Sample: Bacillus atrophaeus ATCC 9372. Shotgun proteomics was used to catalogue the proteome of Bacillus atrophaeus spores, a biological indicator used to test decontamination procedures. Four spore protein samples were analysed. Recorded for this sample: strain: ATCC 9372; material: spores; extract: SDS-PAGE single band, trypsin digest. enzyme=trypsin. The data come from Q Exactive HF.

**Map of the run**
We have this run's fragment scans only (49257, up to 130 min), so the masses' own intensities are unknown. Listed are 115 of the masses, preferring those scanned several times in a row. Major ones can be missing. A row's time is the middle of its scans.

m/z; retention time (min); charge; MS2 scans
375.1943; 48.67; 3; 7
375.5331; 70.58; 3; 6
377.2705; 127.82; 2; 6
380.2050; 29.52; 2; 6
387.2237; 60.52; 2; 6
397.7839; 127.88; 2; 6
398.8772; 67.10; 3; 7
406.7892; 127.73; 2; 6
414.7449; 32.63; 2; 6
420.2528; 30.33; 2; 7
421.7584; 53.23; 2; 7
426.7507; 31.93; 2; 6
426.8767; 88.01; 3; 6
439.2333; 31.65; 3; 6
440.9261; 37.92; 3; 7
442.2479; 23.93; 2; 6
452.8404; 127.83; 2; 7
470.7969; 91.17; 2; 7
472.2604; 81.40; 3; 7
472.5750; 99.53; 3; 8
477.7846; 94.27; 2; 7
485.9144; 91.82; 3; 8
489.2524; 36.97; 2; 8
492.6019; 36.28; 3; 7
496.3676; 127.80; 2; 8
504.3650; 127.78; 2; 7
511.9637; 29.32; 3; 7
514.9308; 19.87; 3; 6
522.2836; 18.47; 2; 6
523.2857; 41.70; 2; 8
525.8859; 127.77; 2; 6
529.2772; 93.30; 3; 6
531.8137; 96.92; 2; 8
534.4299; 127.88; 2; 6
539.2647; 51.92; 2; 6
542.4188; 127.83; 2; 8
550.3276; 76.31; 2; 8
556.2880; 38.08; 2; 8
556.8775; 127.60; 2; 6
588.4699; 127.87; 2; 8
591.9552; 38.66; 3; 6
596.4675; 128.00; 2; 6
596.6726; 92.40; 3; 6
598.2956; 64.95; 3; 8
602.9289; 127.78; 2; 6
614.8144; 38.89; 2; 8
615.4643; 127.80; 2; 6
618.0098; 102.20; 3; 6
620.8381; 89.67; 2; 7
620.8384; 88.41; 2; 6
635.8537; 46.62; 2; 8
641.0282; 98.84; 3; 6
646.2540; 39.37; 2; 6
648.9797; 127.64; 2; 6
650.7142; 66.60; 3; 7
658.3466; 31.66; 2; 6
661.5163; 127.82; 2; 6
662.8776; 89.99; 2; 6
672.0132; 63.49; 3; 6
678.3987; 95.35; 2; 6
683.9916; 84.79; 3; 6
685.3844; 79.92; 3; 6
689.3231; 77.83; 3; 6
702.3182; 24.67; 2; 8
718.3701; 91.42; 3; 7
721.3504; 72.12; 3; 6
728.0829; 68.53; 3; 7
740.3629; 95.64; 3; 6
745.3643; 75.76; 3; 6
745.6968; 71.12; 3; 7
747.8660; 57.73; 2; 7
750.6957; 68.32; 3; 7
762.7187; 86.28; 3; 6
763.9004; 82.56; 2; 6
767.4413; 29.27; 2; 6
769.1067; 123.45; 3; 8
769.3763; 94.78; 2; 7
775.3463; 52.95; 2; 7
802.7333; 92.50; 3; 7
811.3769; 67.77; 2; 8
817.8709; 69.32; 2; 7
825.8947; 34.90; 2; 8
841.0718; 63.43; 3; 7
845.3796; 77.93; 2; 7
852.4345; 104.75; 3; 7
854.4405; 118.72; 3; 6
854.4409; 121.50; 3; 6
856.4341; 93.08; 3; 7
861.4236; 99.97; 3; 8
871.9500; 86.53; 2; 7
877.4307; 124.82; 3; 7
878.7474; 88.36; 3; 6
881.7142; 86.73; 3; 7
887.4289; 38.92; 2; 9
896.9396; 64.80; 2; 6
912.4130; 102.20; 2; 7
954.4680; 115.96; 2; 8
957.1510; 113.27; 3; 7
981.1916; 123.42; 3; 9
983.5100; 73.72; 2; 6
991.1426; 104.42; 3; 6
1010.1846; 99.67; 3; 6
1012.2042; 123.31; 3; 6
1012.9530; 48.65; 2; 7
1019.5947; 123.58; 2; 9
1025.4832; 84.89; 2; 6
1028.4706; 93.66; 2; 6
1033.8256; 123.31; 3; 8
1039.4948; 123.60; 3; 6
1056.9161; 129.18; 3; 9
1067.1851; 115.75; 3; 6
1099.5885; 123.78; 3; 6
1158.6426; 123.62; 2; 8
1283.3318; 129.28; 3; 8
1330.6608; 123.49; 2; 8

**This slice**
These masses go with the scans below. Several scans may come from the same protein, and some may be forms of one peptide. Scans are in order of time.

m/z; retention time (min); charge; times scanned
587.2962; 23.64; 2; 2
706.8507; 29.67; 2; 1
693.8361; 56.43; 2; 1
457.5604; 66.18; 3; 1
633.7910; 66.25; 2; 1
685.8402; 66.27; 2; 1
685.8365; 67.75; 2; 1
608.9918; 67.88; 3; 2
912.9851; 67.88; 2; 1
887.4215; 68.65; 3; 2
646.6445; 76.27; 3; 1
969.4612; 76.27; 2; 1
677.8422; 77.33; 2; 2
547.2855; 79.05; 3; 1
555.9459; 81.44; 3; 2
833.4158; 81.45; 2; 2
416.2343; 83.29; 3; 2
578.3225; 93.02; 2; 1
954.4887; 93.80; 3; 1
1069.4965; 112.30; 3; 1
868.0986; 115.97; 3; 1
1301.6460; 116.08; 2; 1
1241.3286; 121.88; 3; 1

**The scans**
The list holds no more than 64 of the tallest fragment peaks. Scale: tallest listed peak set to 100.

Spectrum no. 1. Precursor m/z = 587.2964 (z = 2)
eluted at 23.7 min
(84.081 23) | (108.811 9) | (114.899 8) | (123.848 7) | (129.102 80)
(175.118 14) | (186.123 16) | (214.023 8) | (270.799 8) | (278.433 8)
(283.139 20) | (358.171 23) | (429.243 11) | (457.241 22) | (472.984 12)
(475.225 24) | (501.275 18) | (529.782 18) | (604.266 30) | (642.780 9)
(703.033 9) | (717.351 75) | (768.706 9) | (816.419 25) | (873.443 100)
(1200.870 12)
Identified fragments: 175.118 is y1 +R, 475.225 is y4 +NGE, 604.266 is y5 +E, 717.351 is y6 +L, 816.419 is y7 +V, 873.443 is y8 +G, 501.275 is y9++ +K, 529.782 is y10++ +G, 358.171 is b4, 457.241 is b5 +V, 283.139 is b3-H2O, 429.243 is a5, 186.123 is internal GK, 84.081 is imm. K-NH3
Peptide matches:
  DGKGVLENGER	confident, 99%

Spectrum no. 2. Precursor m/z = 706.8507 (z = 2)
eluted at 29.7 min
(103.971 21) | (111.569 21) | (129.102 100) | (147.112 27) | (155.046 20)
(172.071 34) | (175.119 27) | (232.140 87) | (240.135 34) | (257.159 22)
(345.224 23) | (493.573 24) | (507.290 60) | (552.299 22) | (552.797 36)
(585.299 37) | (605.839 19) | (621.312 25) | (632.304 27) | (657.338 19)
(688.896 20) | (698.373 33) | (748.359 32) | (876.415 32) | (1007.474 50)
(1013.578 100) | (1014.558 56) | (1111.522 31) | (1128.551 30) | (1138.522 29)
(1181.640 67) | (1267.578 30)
Identified fragments: 147.112 is y1 +K, 632.304 is y5, 1128.551 is y9, 621.312 is y10++ +L, 172.071 is b2 +GN, 1007.474 is b9, 1138.522 is b10 +M, 129.102 is y1-H2O, 1111.522 is y9-NH3, 155.046 is b2-NH3, 257.159 is a3
Peptide matches:
  GNLPNREPEMQK	confident, 99%

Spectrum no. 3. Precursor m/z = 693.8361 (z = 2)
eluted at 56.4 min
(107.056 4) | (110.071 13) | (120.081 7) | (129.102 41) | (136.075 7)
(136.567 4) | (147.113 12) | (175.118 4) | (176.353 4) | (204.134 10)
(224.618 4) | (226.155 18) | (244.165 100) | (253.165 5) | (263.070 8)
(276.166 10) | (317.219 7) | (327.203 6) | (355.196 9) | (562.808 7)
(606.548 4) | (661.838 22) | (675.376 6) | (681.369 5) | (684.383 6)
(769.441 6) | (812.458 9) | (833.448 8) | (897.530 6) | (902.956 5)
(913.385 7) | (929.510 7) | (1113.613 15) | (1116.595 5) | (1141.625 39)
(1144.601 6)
Identified fragments: 147.113 is y1 +K, 244.165 is y2 +P, 833.448 is y7, 562.808 is y9++ +YK, 263.070 is b2 +M[Oxidation]D, 129.102 is y1-H2O, 226.155 is y2-H2O, 327.203 is y3-CH4SO, 769.441 is y7-CH4SO, 661.838 is p-CH4SO++, 136.075 is imm. Y
Peptide matches:
  M[Oxidation]DYKDTLLM[Oxidation]PK	probable, 90%

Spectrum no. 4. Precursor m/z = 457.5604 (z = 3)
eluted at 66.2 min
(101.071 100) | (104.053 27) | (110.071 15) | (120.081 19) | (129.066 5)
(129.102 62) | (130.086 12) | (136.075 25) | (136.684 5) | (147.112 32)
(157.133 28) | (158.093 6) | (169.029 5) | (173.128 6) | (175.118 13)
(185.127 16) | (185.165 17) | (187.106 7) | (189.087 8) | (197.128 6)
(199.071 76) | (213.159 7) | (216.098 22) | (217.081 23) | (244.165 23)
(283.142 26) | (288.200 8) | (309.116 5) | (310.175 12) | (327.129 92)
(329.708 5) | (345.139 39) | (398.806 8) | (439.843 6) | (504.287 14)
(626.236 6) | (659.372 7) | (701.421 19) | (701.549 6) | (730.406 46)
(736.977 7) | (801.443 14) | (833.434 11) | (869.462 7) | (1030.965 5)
Compared with scan 3, this peptide measures about 16.00 Da lighter. The peaks in common include scan 3's y1, y2 and y7.
Identified fragments: 147.112 is y1 +K, 244.165 is y2 +P, 504.287 is y4 +LM[Oxidation], 833.434 is y7 +DTL, 327.129 is b5++, 129.102 is y1-H2O, 130.086 is y1-NH3, 104.053 is imm. M, 136.075 is imm. Y
Peptide matches:
  MDYKDTLLM[Oxidation]PK	confident, 98%

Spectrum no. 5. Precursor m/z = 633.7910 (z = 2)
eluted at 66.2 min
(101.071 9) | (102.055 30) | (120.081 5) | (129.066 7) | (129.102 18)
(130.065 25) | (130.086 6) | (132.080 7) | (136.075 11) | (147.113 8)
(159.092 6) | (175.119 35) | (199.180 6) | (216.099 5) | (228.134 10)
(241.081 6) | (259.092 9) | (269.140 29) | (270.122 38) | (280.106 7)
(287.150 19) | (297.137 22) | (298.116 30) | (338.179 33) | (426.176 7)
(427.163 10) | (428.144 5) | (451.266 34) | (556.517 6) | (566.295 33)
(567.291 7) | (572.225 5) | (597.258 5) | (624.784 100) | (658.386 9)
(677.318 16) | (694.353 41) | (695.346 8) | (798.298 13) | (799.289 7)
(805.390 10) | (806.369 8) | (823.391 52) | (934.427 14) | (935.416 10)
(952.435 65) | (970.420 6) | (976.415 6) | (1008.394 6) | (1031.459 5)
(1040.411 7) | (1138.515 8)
Identified fragments: 175.119 is y1 +R, 338.179 is y2 +Y, 451.266 is y3 +I, 566.295 is y4 +D, 694.353 is y5 +Q, 823.391 is y6 +E, 952.435 is y7 +E, 1138.515 is y8 +W, 677.318 is y5-NH3, 805.390 is y6-H2O, 806.369 is y6-NH3, 934.427 is y7-H2O, 935.416 is y7-NH3, 297.137 is b2-H2O, 298.116 is b2-NH3, 426.176 is b3-H2O, 427.163 is b3-NH3, 798.298 is b6-H2O, 799.289 is b6-NH3, 101.071 is a1, 287.150 is a2, 624.784 is p-H2O++, 241.081 is internal EE-H2O, 259.092 is internal EE, 102.055 is imm. E, 136.075 is imm. Y, 159.092 is imm. W
Peptide matches:
  QWEEQDIYR	confident, 99%

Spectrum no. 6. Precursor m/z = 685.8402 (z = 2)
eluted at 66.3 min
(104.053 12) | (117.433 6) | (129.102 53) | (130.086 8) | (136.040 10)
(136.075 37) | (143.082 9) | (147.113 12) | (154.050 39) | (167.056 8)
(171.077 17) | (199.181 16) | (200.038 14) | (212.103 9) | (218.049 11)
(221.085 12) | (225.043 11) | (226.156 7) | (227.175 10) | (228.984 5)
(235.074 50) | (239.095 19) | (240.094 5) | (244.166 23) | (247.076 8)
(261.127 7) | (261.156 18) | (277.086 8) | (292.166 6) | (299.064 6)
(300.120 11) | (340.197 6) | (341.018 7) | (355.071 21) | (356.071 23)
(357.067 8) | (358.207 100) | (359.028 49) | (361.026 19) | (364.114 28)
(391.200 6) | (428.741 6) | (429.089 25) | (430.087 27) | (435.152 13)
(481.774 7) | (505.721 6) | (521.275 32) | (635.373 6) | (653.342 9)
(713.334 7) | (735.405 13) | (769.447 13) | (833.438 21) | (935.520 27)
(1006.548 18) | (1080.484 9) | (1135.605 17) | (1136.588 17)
Identified fragments: 147.113 is y1 +K, 261.156 is y2 +N, 358.207 is y3 +P, 521.275 is y4 +Y, 735.405 is y6 +TL, 935.520 is y8 +SL, 1006.548 is y9 +A, 1135.605 is y10 +E, 235.074 is b2 +SM[Oxidation], 364.114 is b3 +E, 435.152 is b4 +A, 129.102 is y1-H2O, 130.086 is y1-NH3, 340.197 is y3-H2O, 171.077 is b2-CH4SO, 300.120 is b3-CH4SO, 653.342 is p-CH4SO++, 104.053 is imm. M, 136.075 is imm. Y
Peptide matches:
  SM[Oxidation]EASLTLYPNK isolated at M+1	probable, 90%

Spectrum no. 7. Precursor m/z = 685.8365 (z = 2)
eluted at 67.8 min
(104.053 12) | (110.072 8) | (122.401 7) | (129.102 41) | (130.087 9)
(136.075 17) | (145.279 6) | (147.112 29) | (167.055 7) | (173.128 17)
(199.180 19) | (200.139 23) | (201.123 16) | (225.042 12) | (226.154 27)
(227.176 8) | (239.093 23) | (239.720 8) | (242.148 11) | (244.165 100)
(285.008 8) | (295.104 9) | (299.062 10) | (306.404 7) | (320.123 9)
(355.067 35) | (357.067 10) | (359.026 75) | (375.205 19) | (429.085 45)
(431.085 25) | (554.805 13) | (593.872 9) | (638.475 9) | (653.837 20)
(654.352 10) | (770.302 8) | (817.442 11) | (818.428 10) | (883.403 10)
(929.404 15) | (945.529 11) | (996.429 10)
Compared with scan 3, this peptide measures about 16.00 Da lighter. Recurring here: scan 3's y1 and y2. Shifted by that mass, divided by the ion's charge: scan 3's y7 to 817.442, y9++ to 554.805.
Identified fragments: 147.112 is y1 +K, 244.165 is y2 +P, 375.205 is y3 +M, 817.442 is y7, 554.805 is y9++ +YK, 770.302 is b6, 129.102 is y1-H2O, 130.087 is y1-NH3, 226.154 is y2-H2O, 653.837 is p-CH4SO++, 104.053 is imm. M, 136.075 is imm. Y
Peptide matches:
  M[Oxidation]DYKDTLLMPK	confident, 99%

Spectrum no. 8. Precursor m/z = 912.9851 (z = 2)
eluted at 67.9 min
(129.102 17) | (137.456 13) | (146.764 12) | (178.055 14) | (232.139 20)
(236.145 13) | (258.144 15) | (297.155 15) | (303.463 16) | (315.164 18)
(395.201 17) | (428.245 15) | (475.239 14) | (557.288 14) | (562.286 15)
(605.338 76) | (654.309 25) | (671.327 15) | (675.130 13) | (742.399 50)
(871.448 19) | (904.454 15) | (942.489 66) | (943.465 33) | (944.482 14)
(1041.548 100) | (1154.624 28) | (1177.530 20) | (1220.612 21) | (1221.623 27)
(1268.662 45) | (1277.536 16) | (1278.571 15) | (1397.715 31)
Identified fragments: 232.139 is y2 +GR, 395.201 is y3 +Y, 605.338 is y5 +PL, 742.399 is y6 +H, 871.448 is y7 +E, 942.489 is y8 +A, 1041.548 is y9 +V, 1154.624 is y10 +I, 1268.662 is y11 +N, 1397.715 is y12 +E, 315.164 is b3 +GKE, 428.245 is b4 +L, 557.288 is b5 +E, 671.327 is b6 +N, 1220.612 is b11, 297.155 is b3-H2O, 654.309 is b6-NH3, 904.454 is p-NH3++, 258.144 is internal KE, 1221.623 is b11 isotope
Peptide matches:
  GKELENIVAEHPLYGR	confident, 99%

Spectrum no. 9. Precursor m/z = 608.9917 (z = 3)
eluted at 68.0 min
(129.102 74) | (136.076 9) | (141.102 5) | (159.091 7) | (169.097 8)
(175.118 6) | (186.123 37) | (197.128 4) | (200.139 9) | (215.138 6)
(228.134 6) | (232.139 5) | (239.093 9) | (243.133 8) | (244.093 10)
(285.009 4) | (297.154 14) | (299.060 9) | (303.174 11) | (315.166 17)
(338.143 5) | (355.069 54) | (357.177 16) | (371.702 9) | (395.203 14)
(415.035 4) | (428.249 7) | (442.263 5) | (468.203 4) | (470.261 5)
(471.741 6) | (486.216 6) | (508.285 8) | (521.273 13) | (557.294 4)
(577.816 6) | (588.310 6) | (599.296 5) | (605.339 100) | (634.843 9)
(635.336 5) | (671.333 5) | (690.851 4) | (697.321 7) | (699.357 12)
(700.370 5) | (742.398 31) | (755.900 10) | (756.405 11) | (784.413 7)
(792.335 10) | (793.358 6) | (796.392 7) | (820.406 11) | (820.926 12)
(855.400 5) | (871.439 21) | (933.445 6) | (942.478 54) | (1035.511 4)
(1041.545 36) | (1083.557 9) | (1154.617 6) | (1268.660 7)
The same neutral mass as scan 8, at another charge and at about the same time. The peaks in common include that scan's y3, y5, y6, y7, y8, y9, y10 and y11.
Identified fragments: 175.118 is y1 +R, 232.139 is y2 +G, 395.203 is y3 +Y, 508.285 is y4 +L, 605.339 is y5 +P, 303.174 is y5++, 742.398 is y6 +H, 371.702 is y6++, 871.439 is y7 +E, 942.478 is y8 +A, 471.741 is y8++, 1041.545 is y9 +V, 521.273 is y9++, 1154.617 is y10 +I, 577.816 is y10++, 1268.660 is y11 +N, 634.843 is y11++, 699.357 is y12++ +E, 755.900 is y13++ +L, 186.123 is b2 +GK, 315.166 is b3 +E, 428.249 is b4 +L, 557.294 is b5 +E, 671.333 is b6 +N, 784.413 is b7 +I, 1083.557 is b10 +VAE, 588.310 is y5-NH3, 690.851 is y12-NH3++, 169.097 is b2-NH3, 297.154 is b3-H2O, 200.139 is internal NI-CO, 215.138 is internal EL-CO, 228.134 is internal NI, 243.133 is internal EL, 244.093 is internal EN, 338.143 is internal AEH, 357.177 is internal LEN, 470.261 is internal LENI, 486.216 is internal ELEN, 136.076 is imm. Y, 756.405 is y13++ isotope
Peptide matches:
  GKELENIVAEHPLYGR	confident, 99%

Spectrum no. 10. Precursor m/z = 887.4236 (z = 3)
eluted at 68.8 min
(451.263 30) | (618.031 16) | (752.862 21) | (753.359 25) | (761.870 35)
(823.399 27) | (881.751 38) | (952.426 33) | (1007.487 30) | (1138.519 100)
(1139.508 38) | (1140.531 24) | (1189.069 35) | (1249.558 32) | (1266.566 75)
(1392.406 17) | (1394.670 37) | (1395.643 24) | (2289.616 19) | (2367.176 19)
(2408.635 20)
Against scan 5, the neutral mass is about 1393.68 Da heavier. Shared peaks include that scan's y3, y6 and y7.
Identified fragments: 451.263 is y3 +IYR, 823.399 is y6 +EQD, 952.426 is y7 +E, 1007.487 is b9, 1138.519 is b10 +M, 1266.566 is b11 +Q, 1394.670 is b12 +K, 761.870 is b13++ +Q, 1249.558 is b11-NH3, 752.862 is b13-H2O++, 753.359 is b13-NH3++, 881.751 is p-NH3+++
Peptide matches:
  GNLPNREPEMQKQWEEQDIYR	probable, 90%

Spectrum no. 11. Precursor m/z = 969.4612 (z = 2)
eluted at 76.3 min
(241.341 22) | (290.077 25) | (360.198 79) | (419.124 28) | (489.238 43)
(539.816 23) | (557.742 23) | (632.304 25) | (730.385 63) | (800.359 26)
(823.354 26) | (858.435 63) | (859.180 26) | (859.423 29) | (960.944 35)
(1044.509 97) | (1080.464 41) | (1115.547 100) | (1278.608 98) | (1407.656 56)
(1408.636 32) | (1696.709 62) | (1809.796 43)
Identified fragments: 360.198 is y3 +GQR, 489.238 is y4 +E, 730.385 is y6 +QI, 858.435 is y7 +Q, 1044.509 is y8 +W, 1115.547 is y9 +A, 1278.608 is y10 +Y, 1407.656 is y11 +E, 1696.709 is y13 +C[Carbamidomethyl]E, 1809.796 is y14 +L, 823.354 is b6, 1080.464 is b8 +AW, 960.944 is p-NH3++, 290.077 is internal C[Carbamidomethyl]E
Peptide matches:
  KLC[Carbamidomethyl]EEYAWQQIEGQR	confident, 99%

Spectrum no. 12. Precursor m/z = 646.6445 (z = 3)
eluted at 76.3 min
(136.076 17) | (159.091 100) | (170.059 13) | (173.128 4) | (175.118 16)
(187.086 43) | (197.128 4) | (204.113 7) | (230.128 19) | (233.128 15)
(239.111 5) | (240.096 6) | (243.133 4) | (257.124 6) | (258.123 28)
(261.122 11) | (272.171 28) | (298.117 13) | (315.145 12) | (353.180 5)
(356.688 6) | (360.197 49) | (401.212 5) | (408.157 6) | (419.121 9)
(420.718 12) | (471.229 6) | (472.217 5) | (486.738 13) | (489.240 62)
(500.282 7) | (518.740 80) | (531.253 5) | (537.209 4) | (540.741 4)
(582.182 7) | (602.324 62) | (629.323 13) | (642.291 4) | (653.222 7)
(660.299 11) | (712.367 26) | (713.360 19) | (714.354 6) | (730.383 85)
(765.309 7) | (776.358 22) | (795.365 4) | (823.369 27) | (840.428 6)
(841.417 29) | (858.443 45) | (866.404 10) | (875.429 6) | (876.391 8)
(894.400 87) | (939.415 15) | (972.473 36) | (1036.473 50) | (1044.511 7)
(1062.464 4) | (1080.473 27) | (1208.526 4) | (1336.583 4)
The same neutral mass as scan 11, at another charge and at about the same time. Recurring here: that scan's b6, b8, y3, y4, y6, y7 and y8.
Identified fragments: 175.118 is y1 +R, 360.197 is y3 +GQ, 489.240 is y4 +E, 602.324 is y5 +I, 730.383 is y6 +Q, 858.443 is y7 +Q, 1044.511 is y8 +W, 531.253 is b4, 660.299 is b5 +E, 823.369 is b6 +Y, 894.400 is b7 +A, 1080.473 is b8 +W, 540.741 is b8++, 1208.526 is b9 +Q, 1336.583 is b10 +Q, 471.229 is y4-H2O, 472.217 is y4-NH3, 712.367 is y6-H2O, 713.360 is y6-NH3, 356.688 is y6-H2O++, 840.428 is y7-H2O, 841.417 is y7-NH3, 420.718 is y7-H2O++, 257.124 is b4-H2O++, 642.291 is b5-H2O, 876.391 is b7-H2O, 1062.464 is b8-H2O, 795.365 is a6, 866.404 is a7, 243.133 is internal IE, 315.145 is internal WQ, 419.121 is internal C[Carbamidomethyl]EE, 582.182 is internal C[Carbamidomethyl]EEY, 136.076 is imm. Y, 159.091 is imm. W
Peptide matches:
  KLC[Carbamidomethyl]EEYAWQQIEGQR	confident, 99%
Apparently also in the isolation window: AWPYM[Oxidation]EVEPR (2+, m/z 647.30): 258.123 is b2, 272.171 is y2, 401.212 is y3, 500.282 is y4, 629.323 is y5, 776.358 is y6, 939.415 is y7, 1036.473 is y8

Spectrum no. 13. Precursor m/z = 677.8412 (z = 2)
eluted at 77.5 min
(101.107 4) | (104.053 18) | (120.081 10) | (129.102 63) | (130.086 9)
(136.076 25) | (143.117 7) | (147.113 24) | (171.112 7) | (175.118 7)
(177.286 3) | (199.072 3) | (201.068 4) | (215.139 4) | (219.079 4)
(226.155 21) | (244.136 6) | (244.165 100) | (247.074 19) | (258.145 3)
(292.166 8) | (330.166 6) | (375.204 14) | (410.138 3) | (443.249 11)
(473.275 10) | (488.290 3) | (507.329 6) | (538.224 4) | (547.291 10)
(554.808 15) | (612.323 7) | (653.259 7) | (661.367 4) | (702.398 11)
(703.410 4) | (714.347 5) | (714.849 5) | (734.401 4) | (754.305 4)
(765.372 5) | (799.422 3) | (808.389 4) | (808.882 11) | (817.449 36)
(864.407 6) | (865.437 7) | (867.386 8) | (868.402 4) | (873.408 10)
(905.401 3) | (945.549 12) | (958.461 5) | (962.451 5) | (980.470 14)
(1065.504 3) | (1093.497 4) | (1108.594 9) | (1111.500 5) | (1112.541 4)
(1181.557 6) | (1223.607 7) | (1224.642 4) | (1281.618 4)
Against scan 7, this peptide measures about 15.99 Da lighter. Shared peaks include that scan's y1, y2, y3, y7 and y9++. Moved by the same mass: scan 7's b6 to 754.305.
Identified fragments: 147.113 is y1 +K, 244.165 is y2 +P, 375.204 is y3 +M, 488.290 is y4 +L, 817.449 is y7 +DTL, 945.549 is y8 +K, 473.275 is y8++, 1108.594 is y9 +Y, 554.808 is y9++, 612.323 is y10++ +D, 247.074 is b2 +MD, 410.138 is b3 +Y, 538.224 is b4 +K, 653.259 is b5 +D, 754.305 is b6 +T, 867.386 is b7 +L, 980.470 is b8 +L, 1111.500 is b9 +M, 129.102 is y1-H2O, 130.086 is y1-NH3, 226.155 is y2-H2O, 962.451 is b8-H2O, 1093.497 is b9-H2O, 219.079 is a2, 215.139 is internal TL, 292.166 is internal YK, 330.166 is internal DTL, 443.249 is internal DTLL, 101.107 is imm. K, 104.053 is imm. M, 136.076 is imm. Y
Peptide matches:
  MDYKDTLLMPK	confident, 99%

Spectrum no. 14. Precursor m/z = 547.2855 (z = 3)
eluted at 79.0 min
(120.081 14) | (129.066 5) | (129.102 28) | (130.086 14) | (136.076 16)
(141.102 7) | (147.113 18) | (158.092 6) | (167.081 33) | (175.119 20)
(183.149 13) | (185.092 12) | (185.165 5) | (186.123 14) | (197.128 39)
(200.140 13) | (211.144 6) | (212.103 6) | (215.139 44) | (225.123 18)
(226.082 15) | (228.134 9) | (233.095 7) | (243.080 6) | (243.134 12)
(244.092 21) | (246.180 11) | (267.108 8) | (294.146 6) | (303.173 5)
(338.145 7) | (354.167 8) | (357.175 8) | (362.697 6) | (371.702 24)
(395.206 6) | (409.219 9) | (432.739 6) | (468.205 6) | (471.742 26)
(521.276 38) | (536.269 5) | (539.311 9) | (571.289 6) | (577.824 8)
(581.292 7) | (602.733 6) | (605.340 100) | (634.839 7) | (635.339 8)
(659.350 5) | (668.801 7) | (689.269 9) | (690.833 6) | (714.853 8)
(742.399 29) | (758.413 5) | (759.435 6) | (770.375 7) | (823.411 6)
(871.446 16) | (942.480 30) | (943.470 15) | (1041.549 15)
Relative to scan 9, this peptide measures about 185.12 Da lighter. Shared peaks include scan 9's y6++, y7, y8, y8++, y9, y9++, y10++ and y11++. Shifted by that mass: scan 9's b4 to 243.134 (b2 here).
Identified fragments: 175.119 is y1 +R, 395.206 is y3 +YG, 605.340 is y5 +PL, 303.173 is y5++, 742.399 is y6 +H, 371.702 is y6++, 871.446 is y7 +E, 942.480 is y8 +A, 471.742 is y8++, 1041.549 is y9 +V, 521.276 is y9++, 577.824 is y10++ +I, 634.839 is y11++ +N, 243.134 is b2 +EL, 158.092 is y1-NH3, 225.123 is b2-H2O, 354.167 is b3-H2O, 468.205 is b4-H2O, 581.292 is b5-H2O, 215.139 is a2, 183.149 is internal PL-CO, 200.140 is internal NI-CO, 211.144 is internal PL, 226.082 is internal EN-H2O, 228.134 is internal NI, 244.092 is internal EN, 267.108 is internal EH, 338.145 is internal AEH, 357.175 is internal LEN, 136.076 is imm. Y, 635.339 is y11++ isotope
Peptide matches:
  ELENIVAEHPLYGR	confident, 99%

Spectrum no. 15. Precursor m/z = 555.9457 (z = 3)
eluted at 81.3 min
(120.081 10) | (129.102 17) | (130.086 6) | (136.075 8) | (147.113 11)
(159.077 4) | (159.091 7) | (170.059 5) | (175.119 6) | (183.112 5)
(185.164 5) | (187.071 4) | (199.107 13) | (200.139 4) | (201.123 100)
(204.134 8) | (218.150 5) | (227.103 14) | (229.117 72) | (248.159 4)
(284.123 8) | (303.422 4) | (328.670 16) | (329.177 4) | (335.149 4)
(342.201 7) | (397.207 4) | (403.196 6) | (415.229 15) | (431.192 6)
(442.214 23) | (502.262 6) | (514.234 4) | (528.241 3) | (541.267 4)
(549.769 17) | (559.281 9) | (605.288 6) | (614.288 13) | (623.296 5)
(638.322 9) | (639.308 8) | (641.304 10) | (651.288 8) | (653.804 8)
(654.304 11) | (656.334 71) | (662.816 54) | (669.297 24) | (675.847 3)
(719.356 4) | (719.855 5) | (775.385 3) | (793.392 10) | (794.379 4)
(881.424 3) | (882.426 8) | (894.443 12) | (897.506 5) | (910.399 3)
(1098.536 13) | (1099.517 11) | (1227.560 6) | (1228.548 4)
Identified fragments: 147.113 is y1 +K, 204.134 is y2 +G, 415.229 is y4 +PN, 502.262 is y5 +S, 559.281 is y6 +G, 656.334 is y7 +P, 328.670 is y7++, 793.392 is y8 +H, 894.443 is y9 +T, 1098.536 is y11 +GF, 549.769 is y11++, 1227.560 is y12 +E, 614.288 is y12++, 662.816 is y13++ +P, 442.214 is y13+++, 719.356 is y14++ +L, 229.117 is b2 +DL, 342.201 is b3 +L, 129.102 is y1-H2O, 130.086 is y1-NH3, 541.267 is y6-H2O, 638.322 is y7-H2O, 639.308 is y7-NH3, 775.385 is y8-H2O, 605.288 is y12-H2O++, 653.804 is y13-H2O++, 654.304 is y13-NH3++, 201.123 is a2, 159.077 is internal EG-CO, 187.071 is internal EG, 199.107 is internal PE-CO, 227.103 is internal PE, 284.123 is internal PEG, 397.207 is internal LPEG, 431.192 is internal PEGF, 669.297 is internal PEGFTH, 120.081 is imm. F, 719.855 is y14++ isotope
Peptide matches:
  DLLPEGFTHPGSPNGK	confident, 99%

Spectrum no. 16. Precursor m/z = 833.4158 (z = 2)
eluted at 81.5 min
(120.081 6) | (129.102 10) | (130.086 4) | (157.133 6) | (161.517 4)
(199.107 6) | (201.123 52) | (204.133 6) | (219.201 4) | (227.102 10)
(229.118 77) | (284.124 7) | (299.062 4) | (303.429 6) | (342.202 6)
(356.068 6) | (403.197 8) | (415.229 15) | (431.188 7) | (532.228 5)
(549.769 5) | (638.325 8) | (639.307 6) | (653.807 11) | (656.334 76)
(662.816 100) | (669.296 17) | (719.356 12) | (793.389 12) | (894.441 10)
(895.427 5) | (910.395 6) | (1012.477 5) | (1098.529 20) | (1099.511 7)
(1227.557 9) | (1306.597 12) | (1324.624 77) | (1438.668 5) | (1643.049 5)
The same neutral mass as scan 15, at another charge and at about the same time. The peaks in common include that scan's y4, y7, y8, y9, y11, y11++, y13++ and y14++.
Identified fragments: 204.133 is y2 +GK, 415.229 is y4 +PN, 656.334 is y7 +PGS, 793.389 is y8 +H, 894.441 is y9 +T, 1098.529 is y11 +GF, 549.769 is y11++, 1324.624 is y13 +PE, 662.816 is y13++, 719.356 is y14++ +L, 229.118 is b2 +DL, 342.202 is b3 +L, 129.102 is y1-H2O, 130.086 is y1-NH3, 638.325 is y7-H2O, 639.307 is y7-NH3, 653.807 is y13-H2O++, 201.123 is a2, 199.107 is internal PE-CO, 227.102 is internal PE, 284.124 is internal PEG, 431.188 is internal PEGF, 669.296 is internal PEGFTH, 120.081 is imm. F
Peptide matches:
  DLLPEGFTHPGSPNGK	confident, 99%

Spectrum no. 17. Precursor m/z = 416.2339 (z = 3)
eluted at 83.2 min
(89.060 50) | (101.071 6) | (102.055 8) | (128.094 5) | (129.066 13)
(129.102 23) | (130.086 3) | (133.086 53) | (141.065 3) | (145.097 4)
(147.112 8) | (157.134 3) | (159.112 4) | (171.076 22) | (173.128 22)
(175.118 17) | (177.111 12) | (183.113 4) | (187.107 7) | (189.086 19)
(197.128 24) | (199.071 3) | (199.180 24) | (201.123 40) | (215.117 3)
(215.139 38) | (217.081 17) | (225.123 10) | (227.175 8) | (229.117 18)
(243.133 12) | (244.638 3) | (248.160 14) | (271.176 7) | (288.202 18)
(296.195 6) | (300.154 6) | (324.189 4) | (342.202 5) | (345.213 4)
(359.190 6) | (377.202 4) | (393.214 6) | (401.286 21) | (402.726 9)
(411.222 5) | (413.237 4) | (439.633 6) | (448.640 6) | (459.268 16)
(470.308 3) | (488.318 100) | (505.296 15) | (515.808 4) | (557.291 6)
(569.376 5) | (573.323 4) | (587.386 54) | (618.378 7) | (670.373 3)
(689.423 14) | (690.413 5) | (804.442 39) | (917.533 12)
Identified fragments: 147.112 is y1 +K, 248.160 is y2 +T, 377.202 is y3 +E, 505.296 is y4 +K, 618.378 is y5 +I, 689.423 is y6 +A, 345.213 is y6++, 804.442 is y7 +D, 402.726 is y7++, 917.533 is y8 +L, 459.268 is y8++, 515.808 is y9++ +L, 573.323 is y10++ +D, 217.081 is b2 +TD, 129.102 is y1-H2O, 130.086 is y1-NH3, 359.190 is y3-H2O, 244.638 is y4-NH3++, 199.071 is b2-H2O, 189.086 is a2, 300.154 is internal LDA, 413.237 is internal LLDA, 102.055 is imm. E
Peptide matches:
  TDLLDAIKETK	confident, 99%
Apparently also in the isolation window: ELVSLLR (2+, m/z 415.26): 175.118 is y1, 243.133 is b2, 288.202 is y2, 342.202 is b3, 401.286 is y3, 488.318 is y4, 587.386 is y5

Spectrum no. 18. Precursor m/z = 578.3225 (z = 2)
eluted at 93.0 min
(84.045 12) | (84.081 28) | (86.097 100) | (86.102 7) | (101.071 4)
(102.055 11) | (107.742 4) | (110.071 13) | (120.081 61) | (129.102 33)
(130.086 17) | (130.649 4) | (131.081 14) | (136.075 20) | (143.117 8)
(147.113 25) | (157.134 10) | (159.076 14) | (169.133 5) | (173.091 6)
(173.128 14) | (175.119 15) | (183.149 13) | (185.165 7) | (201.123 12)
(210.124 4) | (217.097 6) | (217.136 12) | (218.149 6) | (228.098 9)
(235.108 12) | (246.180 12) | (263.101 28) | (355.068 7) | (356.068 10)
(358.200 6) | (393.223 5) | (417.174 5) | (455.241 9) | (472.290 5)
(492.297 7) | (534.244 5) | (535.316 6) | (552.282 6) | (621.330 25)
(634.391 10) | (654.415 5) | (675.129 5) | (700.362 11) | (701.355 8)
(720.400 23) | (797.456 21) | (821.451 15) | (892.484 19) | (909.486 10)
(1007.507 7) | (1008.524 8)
Identified fragments: 147.113 is y1 +K, 246.180 is y2 +V, 535.316 is y5 +AFA, 634.391 is y6 +V, 797.456 is y7 +Y, 159.076 is b2 +SA, 621.330 is b6, 129.102 is y1-H2O, 130.086 is y1-NH3, 228.098 is b3-H2O, 131.081 is a2, 173.128 is internal SI-CO, 201.123 is internal SI, 84.081 is imm. K-NH3, 86.097 is imm. L/I, 120.081 is imm. F, 136.075 is imm. Y
Peptide matches:
  SASIYVAFAVK	confident, 99%

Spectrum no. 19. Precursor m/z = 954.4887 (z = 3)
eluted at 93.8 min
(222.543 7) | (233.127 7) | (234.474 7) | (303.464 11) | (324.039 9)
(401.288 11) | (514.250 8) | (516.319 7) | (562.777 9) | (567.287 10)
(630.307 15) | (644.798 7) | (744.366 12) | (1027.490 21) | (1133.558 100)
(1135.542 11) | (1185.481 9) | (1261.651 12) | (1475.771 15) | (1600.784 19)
Identified fragments: 1133.558 is y9, 567.287 is y9++, 1261.651 is y10 +K, 1475.771 is y12 +TL, 1027.490 is b9, 514.250 is b9++, 562.777 is b10++ +P, 744.366 is b13++ +YVT
Peptide matches:
  LGVRGDWENPYVTLKPEYEAQQIR	probable, 90%

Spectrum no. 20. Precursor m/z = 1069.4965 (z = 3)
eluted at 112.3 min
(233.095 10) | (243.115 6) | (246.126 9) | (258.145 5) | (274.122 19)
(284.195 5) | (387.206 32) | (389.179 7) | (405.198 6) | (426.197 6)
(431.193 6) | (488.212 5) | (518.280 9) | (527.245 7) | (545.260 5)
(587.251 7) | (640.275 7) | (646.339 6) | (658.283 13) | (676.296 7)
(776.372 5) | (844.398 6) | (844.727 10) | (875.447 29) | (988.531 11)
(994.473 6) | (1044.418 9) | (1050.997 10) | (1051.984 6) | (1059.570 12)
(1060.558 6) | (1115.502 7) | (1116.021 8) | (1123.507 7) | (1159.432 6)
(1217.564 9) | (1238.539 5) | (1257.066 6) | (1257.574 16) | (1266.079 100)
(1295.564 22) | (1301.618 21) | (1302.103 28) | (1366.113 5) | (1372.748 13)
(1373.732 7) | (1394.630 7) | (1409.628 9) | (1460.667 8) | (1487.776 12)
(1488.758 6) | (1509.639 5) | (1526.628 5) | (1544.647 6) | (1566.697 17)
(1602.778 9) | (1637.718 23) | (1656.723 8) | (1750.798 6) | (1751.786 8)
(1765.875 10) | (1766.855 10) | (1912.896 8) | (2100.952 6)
Identified fragments: 405.198 is y3 +EEK, 518.280 is y4 +L, 646.339 is y5 +Q, 875.447 is y7 +TQ, 988.531 is y8 +I, 1059.570 is y9 +A, 1372.748 is y12 +ANK, 1487.776 is y13 +D, 1602.778 is y14 +D, 1765.875 is y15 +Y, 1912.896 is y16 +F, 2100.952 is y18 +GM, 1050.997 is y18++, 1115.502 is y19++ +E, 1217.564 is y21++ +GF, 1266.079 is y22++ +P, 1301.618 is y23++ +A, 1366.113 is y24++ +E, 1409.628 is y25++ +S, 389.179 is b4, 676.296 is b7 +SEA, 258.145 is y2-H2O, 1257.066 is y22-H2O++, 1257.574 is y22-NH3++, 1566.697 is y28-NH3++, 587.251 is b6-H2O, 658.283 is b7-H2O, 233.095 is internal MT, 431.193 is internal PGFE, 488.212 is internal PGFEG
Peptide matches:
  GVMTSEAPGFEGMFYDDANKAITQQLEEK	confident, 99%
Apparently also in the isolation window: C[Carbamidomethyl]LLIAGDVGDEAFC[Carbamidomethyl]NDIVR (2+, m/z 1069.01): 274.122 is b2, 387.206 is b3, 776.372 is y6, 994.473 is y8, 1238.539 is y10, 1295.564 is y11, 1394.630 is y12, 1637.718 is y15, 1750.798 is y16

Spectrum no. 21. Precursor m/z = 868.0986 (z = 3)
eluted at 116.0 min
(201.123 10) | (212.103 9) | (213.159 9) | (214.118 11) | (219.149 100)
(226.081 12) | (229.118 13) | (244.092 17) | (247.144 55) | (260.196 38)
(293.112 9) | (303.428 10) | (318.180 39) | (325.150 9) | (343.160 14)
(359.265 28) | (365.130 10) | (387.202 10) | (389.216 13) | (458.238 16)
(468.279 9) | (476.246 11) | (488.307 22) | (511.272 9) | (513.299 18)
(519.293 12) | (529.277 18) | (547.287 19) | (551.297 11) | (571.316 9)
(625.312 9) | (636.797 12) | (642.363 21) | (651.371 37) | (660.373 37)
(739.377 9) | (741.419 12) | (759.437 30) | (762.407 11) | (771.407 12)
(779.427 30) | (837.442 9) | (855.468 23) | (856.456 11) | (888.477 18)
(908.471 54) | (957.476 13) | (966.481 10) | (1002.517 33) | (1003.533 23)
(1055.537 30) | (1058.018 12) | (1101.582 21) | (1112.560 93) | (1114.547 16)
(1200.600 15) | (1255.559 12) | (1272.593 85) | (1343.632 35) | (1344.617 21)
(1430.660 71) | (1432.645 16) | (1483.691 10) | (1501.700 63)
Identified fragments: 260.196 is y2 +LK, 359.265 is y3 +V, 488.307 is y4 +E, 651.371 is y5 +Y, 779.427 is y6 +Q, 908.471 is y7 +E, 1055.537 is y8 +F, 1112.560 is y9 +G, 1272.593 is y10 +C[Carbamidomethyl], 636.797 is y10++, 1343.632 is y11 +A, 1430.660 is y12 +S, 1501.700 is y13 +A, 247.144 is b2 +FV, 318.180 is b3 +A, 389.216 is b4 +A, 476.246 is b5 +S, 547.287 is b6 +A, 660.373 is b7 +L, 759.437 is b8 +V, 888.477 is b9 +E, 1002.517 is b10 +N, 1101.582 is b11 +V, 762.407 is y6-NH3, 1255.559 is y10-NH3, 1483.691 is y13-H2O, 458.238 is b5-H2O, 529.277 is b6-H2O, 642.363 is b7-H2O, 741.419 is b8-H2O, 219.149 is a2, 519.293 is a6, 201.123 is internal VE-CO, 213.159 is internal LV, 214.118 is internal NV, 226.081 is internal EN-H2O, 229.118 is internal VE, 244.092 is internal EN, 293.112 is internal YE, 325.150 is internal VEN-H2O, 343.160 is internal VEN, 365.130 is internal C[Carbamidomethyl]GF
Peptide matches:
  FVAASALVENVASAC[Carbamidomethyl]GFEQYEVLK	confident, 99%

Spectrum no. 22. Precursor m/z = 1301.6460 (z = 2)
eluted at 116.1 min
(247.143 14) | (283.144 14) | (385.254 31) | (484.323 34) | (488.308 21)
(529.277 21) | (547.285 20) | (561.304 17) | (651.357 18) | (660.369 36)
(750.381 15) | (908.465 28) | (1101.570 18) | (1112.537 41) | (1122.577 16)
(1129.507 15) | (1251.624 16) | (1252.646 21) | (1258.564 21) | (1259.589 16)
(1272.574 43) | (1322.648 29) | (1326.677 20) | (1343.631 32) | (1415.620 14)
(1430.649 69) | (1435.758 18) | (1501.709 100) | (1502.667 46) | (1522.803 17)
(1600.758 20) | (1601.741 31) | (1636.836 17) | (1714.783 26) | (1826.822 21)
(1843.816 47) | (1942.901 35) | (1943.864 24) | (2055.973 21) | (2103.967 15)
Same neutral mass as scan 21, at another charge and at about the same time. The peaks in common include that scan's y4, y5, y7, y9, y10, y11, y12 and y13.
Identified fragments: 488.308 is y4, 651.357 is y5 +Y, 908.465 is y7 +EQ, 1112.537 is y9 +GF, 1272.574 is y10 +C[Carbamidomethyl], 1343.631 is y11 +A, 1430.649 is y12 +S, 1501.709 is y13 +A, 1600.758 is y14 +V, 1714.783 is y15 +N, 1843.816 is y16 +E, 1942.901 is y17 +V, 2055.973 is y18 +L, 247.143 is b2 +FV, 547.285 is b6, 660.369 is b7 +L, 1101.570 is b11, 1826.822 is y16-NH3, 529.277 is b6-H2O
Peptide matches:
  FVAASALVENVASAC[Carbamidomethyl]GFEQYEVLK	probable, 90%

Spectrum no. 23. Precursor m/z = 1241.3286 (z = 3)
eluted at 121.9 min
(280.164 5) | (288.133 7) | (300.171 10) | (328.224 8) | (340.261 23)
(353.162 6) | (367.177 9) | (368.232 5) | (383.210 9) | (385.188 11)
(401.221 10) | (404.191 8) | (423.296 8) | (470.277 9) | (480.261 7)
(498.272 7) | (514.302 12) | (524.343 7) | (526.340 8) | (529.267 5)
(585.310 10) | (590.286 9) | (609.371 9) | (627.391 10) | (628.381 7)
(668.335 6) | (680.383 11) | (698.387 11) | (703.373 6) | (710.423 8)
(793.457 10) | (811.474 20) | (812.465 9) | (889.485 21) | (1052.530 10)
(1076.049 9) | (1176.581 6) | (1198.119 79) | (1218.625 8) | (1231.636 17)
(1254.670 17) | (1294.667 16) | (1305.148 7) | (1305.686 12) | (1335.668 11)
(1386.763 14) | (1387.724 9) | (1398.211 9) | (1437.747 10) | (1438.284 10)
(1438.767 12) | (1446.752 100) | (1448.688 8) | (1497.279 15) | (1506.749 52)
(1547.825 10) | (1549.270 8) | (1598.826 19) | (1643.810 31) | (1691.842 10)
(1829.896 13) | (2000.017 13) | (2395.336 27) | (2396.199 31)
Identified fragments: 404.191 is y4, 590.286 is y6 +SV, 703.373 is y7 +I, 889.485 is y9 +SV, 1052.530 is y10 +Y, 1294.667 is y12 +LE, 1506.749 is y14 +PD, 1643.810 is y15 +H, 1829.896 is y17 +SV, 2000.017 is y19 +GI, 1198.119 is y23++, 1254.670 is y24++ +I, 1446.752 is y27++ +PWT, 1497.279 is y28++ +T, 340.261 is b3 +III, 526.340 is b4 +W, 627.391 is b5 +T, 1437.747 is y27-H2O++, 609.371 is b5-H2O, 710.423 is b6-H2O, 811.474 is b7-H2O, 288.133 is internal WT, 300.171 is internal IW, 367.177 is internal TPW-H2O, 383.210 is internal IWT-H2O, 385.188 is internal TPW, 401.221 is internal IWT, 498.272 is internal PWTI, 514.302 is internal IIWT
Peptide matches:
  IIIWTTTPWTIPANLGISVHPDLEYSVISVGGDR isolated at M+1	confident, 99%

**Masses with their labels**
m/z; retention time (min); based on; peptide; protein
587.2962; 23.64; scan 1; DGKGVLENGER; ileS
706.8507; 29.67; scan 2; GNLPNREPEMQK; ileS
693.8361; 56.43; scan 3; M[Oxidation]DYKDTLLM[Oxidation]PK; ileS
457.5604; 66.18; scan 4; MDYKDTLLM[Oxidation]PK; ileS
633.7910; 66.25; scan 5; QWEEQDIYR; ileS
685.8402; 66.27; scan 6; SM[Oxidation]EASLTLYPNK isolated at M+1; ileS
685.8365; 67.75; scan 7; M[Oxidation]DYKDTLLMPK; ileS
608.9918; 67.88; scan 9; GKELENIVAEHPLYGR; ileS
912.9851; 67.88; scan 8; GKELENIVAEHPLYGR; ileS
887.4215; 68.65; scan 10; GNLPNREPEMQKQWEEQDIYR; ileS
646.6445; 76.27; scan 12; KLC[Carbamidomethyl]EEYAWQQIEGQR; ileS
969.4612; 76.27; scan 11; KLC[Carbamidomethyl]EEYAWQQIEGQR; ileS
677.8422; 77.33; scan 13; MDYKDTLLMPK; ileS
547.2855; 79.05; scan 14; ELENIVAEHPLYGR; ileS
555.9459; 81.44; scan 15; DLLPEGFTHPGSPNGK; ileS
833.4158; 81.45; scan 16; DLLPEGFTHPGSPNGK; ileS
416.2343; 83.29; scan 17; TDLLDAIKETK; ileS
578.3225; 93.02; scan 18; SASIYVAFAVK; ileS
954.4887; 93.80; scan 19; LGVRGDWENPYVTLKPEYEAQQIR; ileS
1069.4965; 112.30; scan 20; GVMTSEAPGFEGMFYDDANKAITQQLEEK; ileS
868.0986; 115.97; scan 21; FVAASALVENVASAC[Carbamidomethyl]GFEQYEVLK; ileS
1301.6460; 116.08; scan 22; FVAASALVENVASAC[Carbamidomethyl]GFEQYEVLK; ileS
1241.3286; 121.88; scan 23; IIIWTTTPWTIPANLGISVHPDLEYSVISVGGDR isolated at M+1; ileS

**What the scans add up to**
- Scans 1, 2, 3, 4, 5, 6, 7, 8, 9, 10, 11, 12, 13, 14, 15, 16, 17, 18, 19, 20, 21, 22 and 23: 16 peptides of Isoleucine--tRNA ligase (ileS, A0ABM5LW45). These scans cover residues 1-11, 18-38, 123-137, 143-166, 206-285, 289-304, 352-380, 420-430, 501-516 and 825-836 of its 920 residues.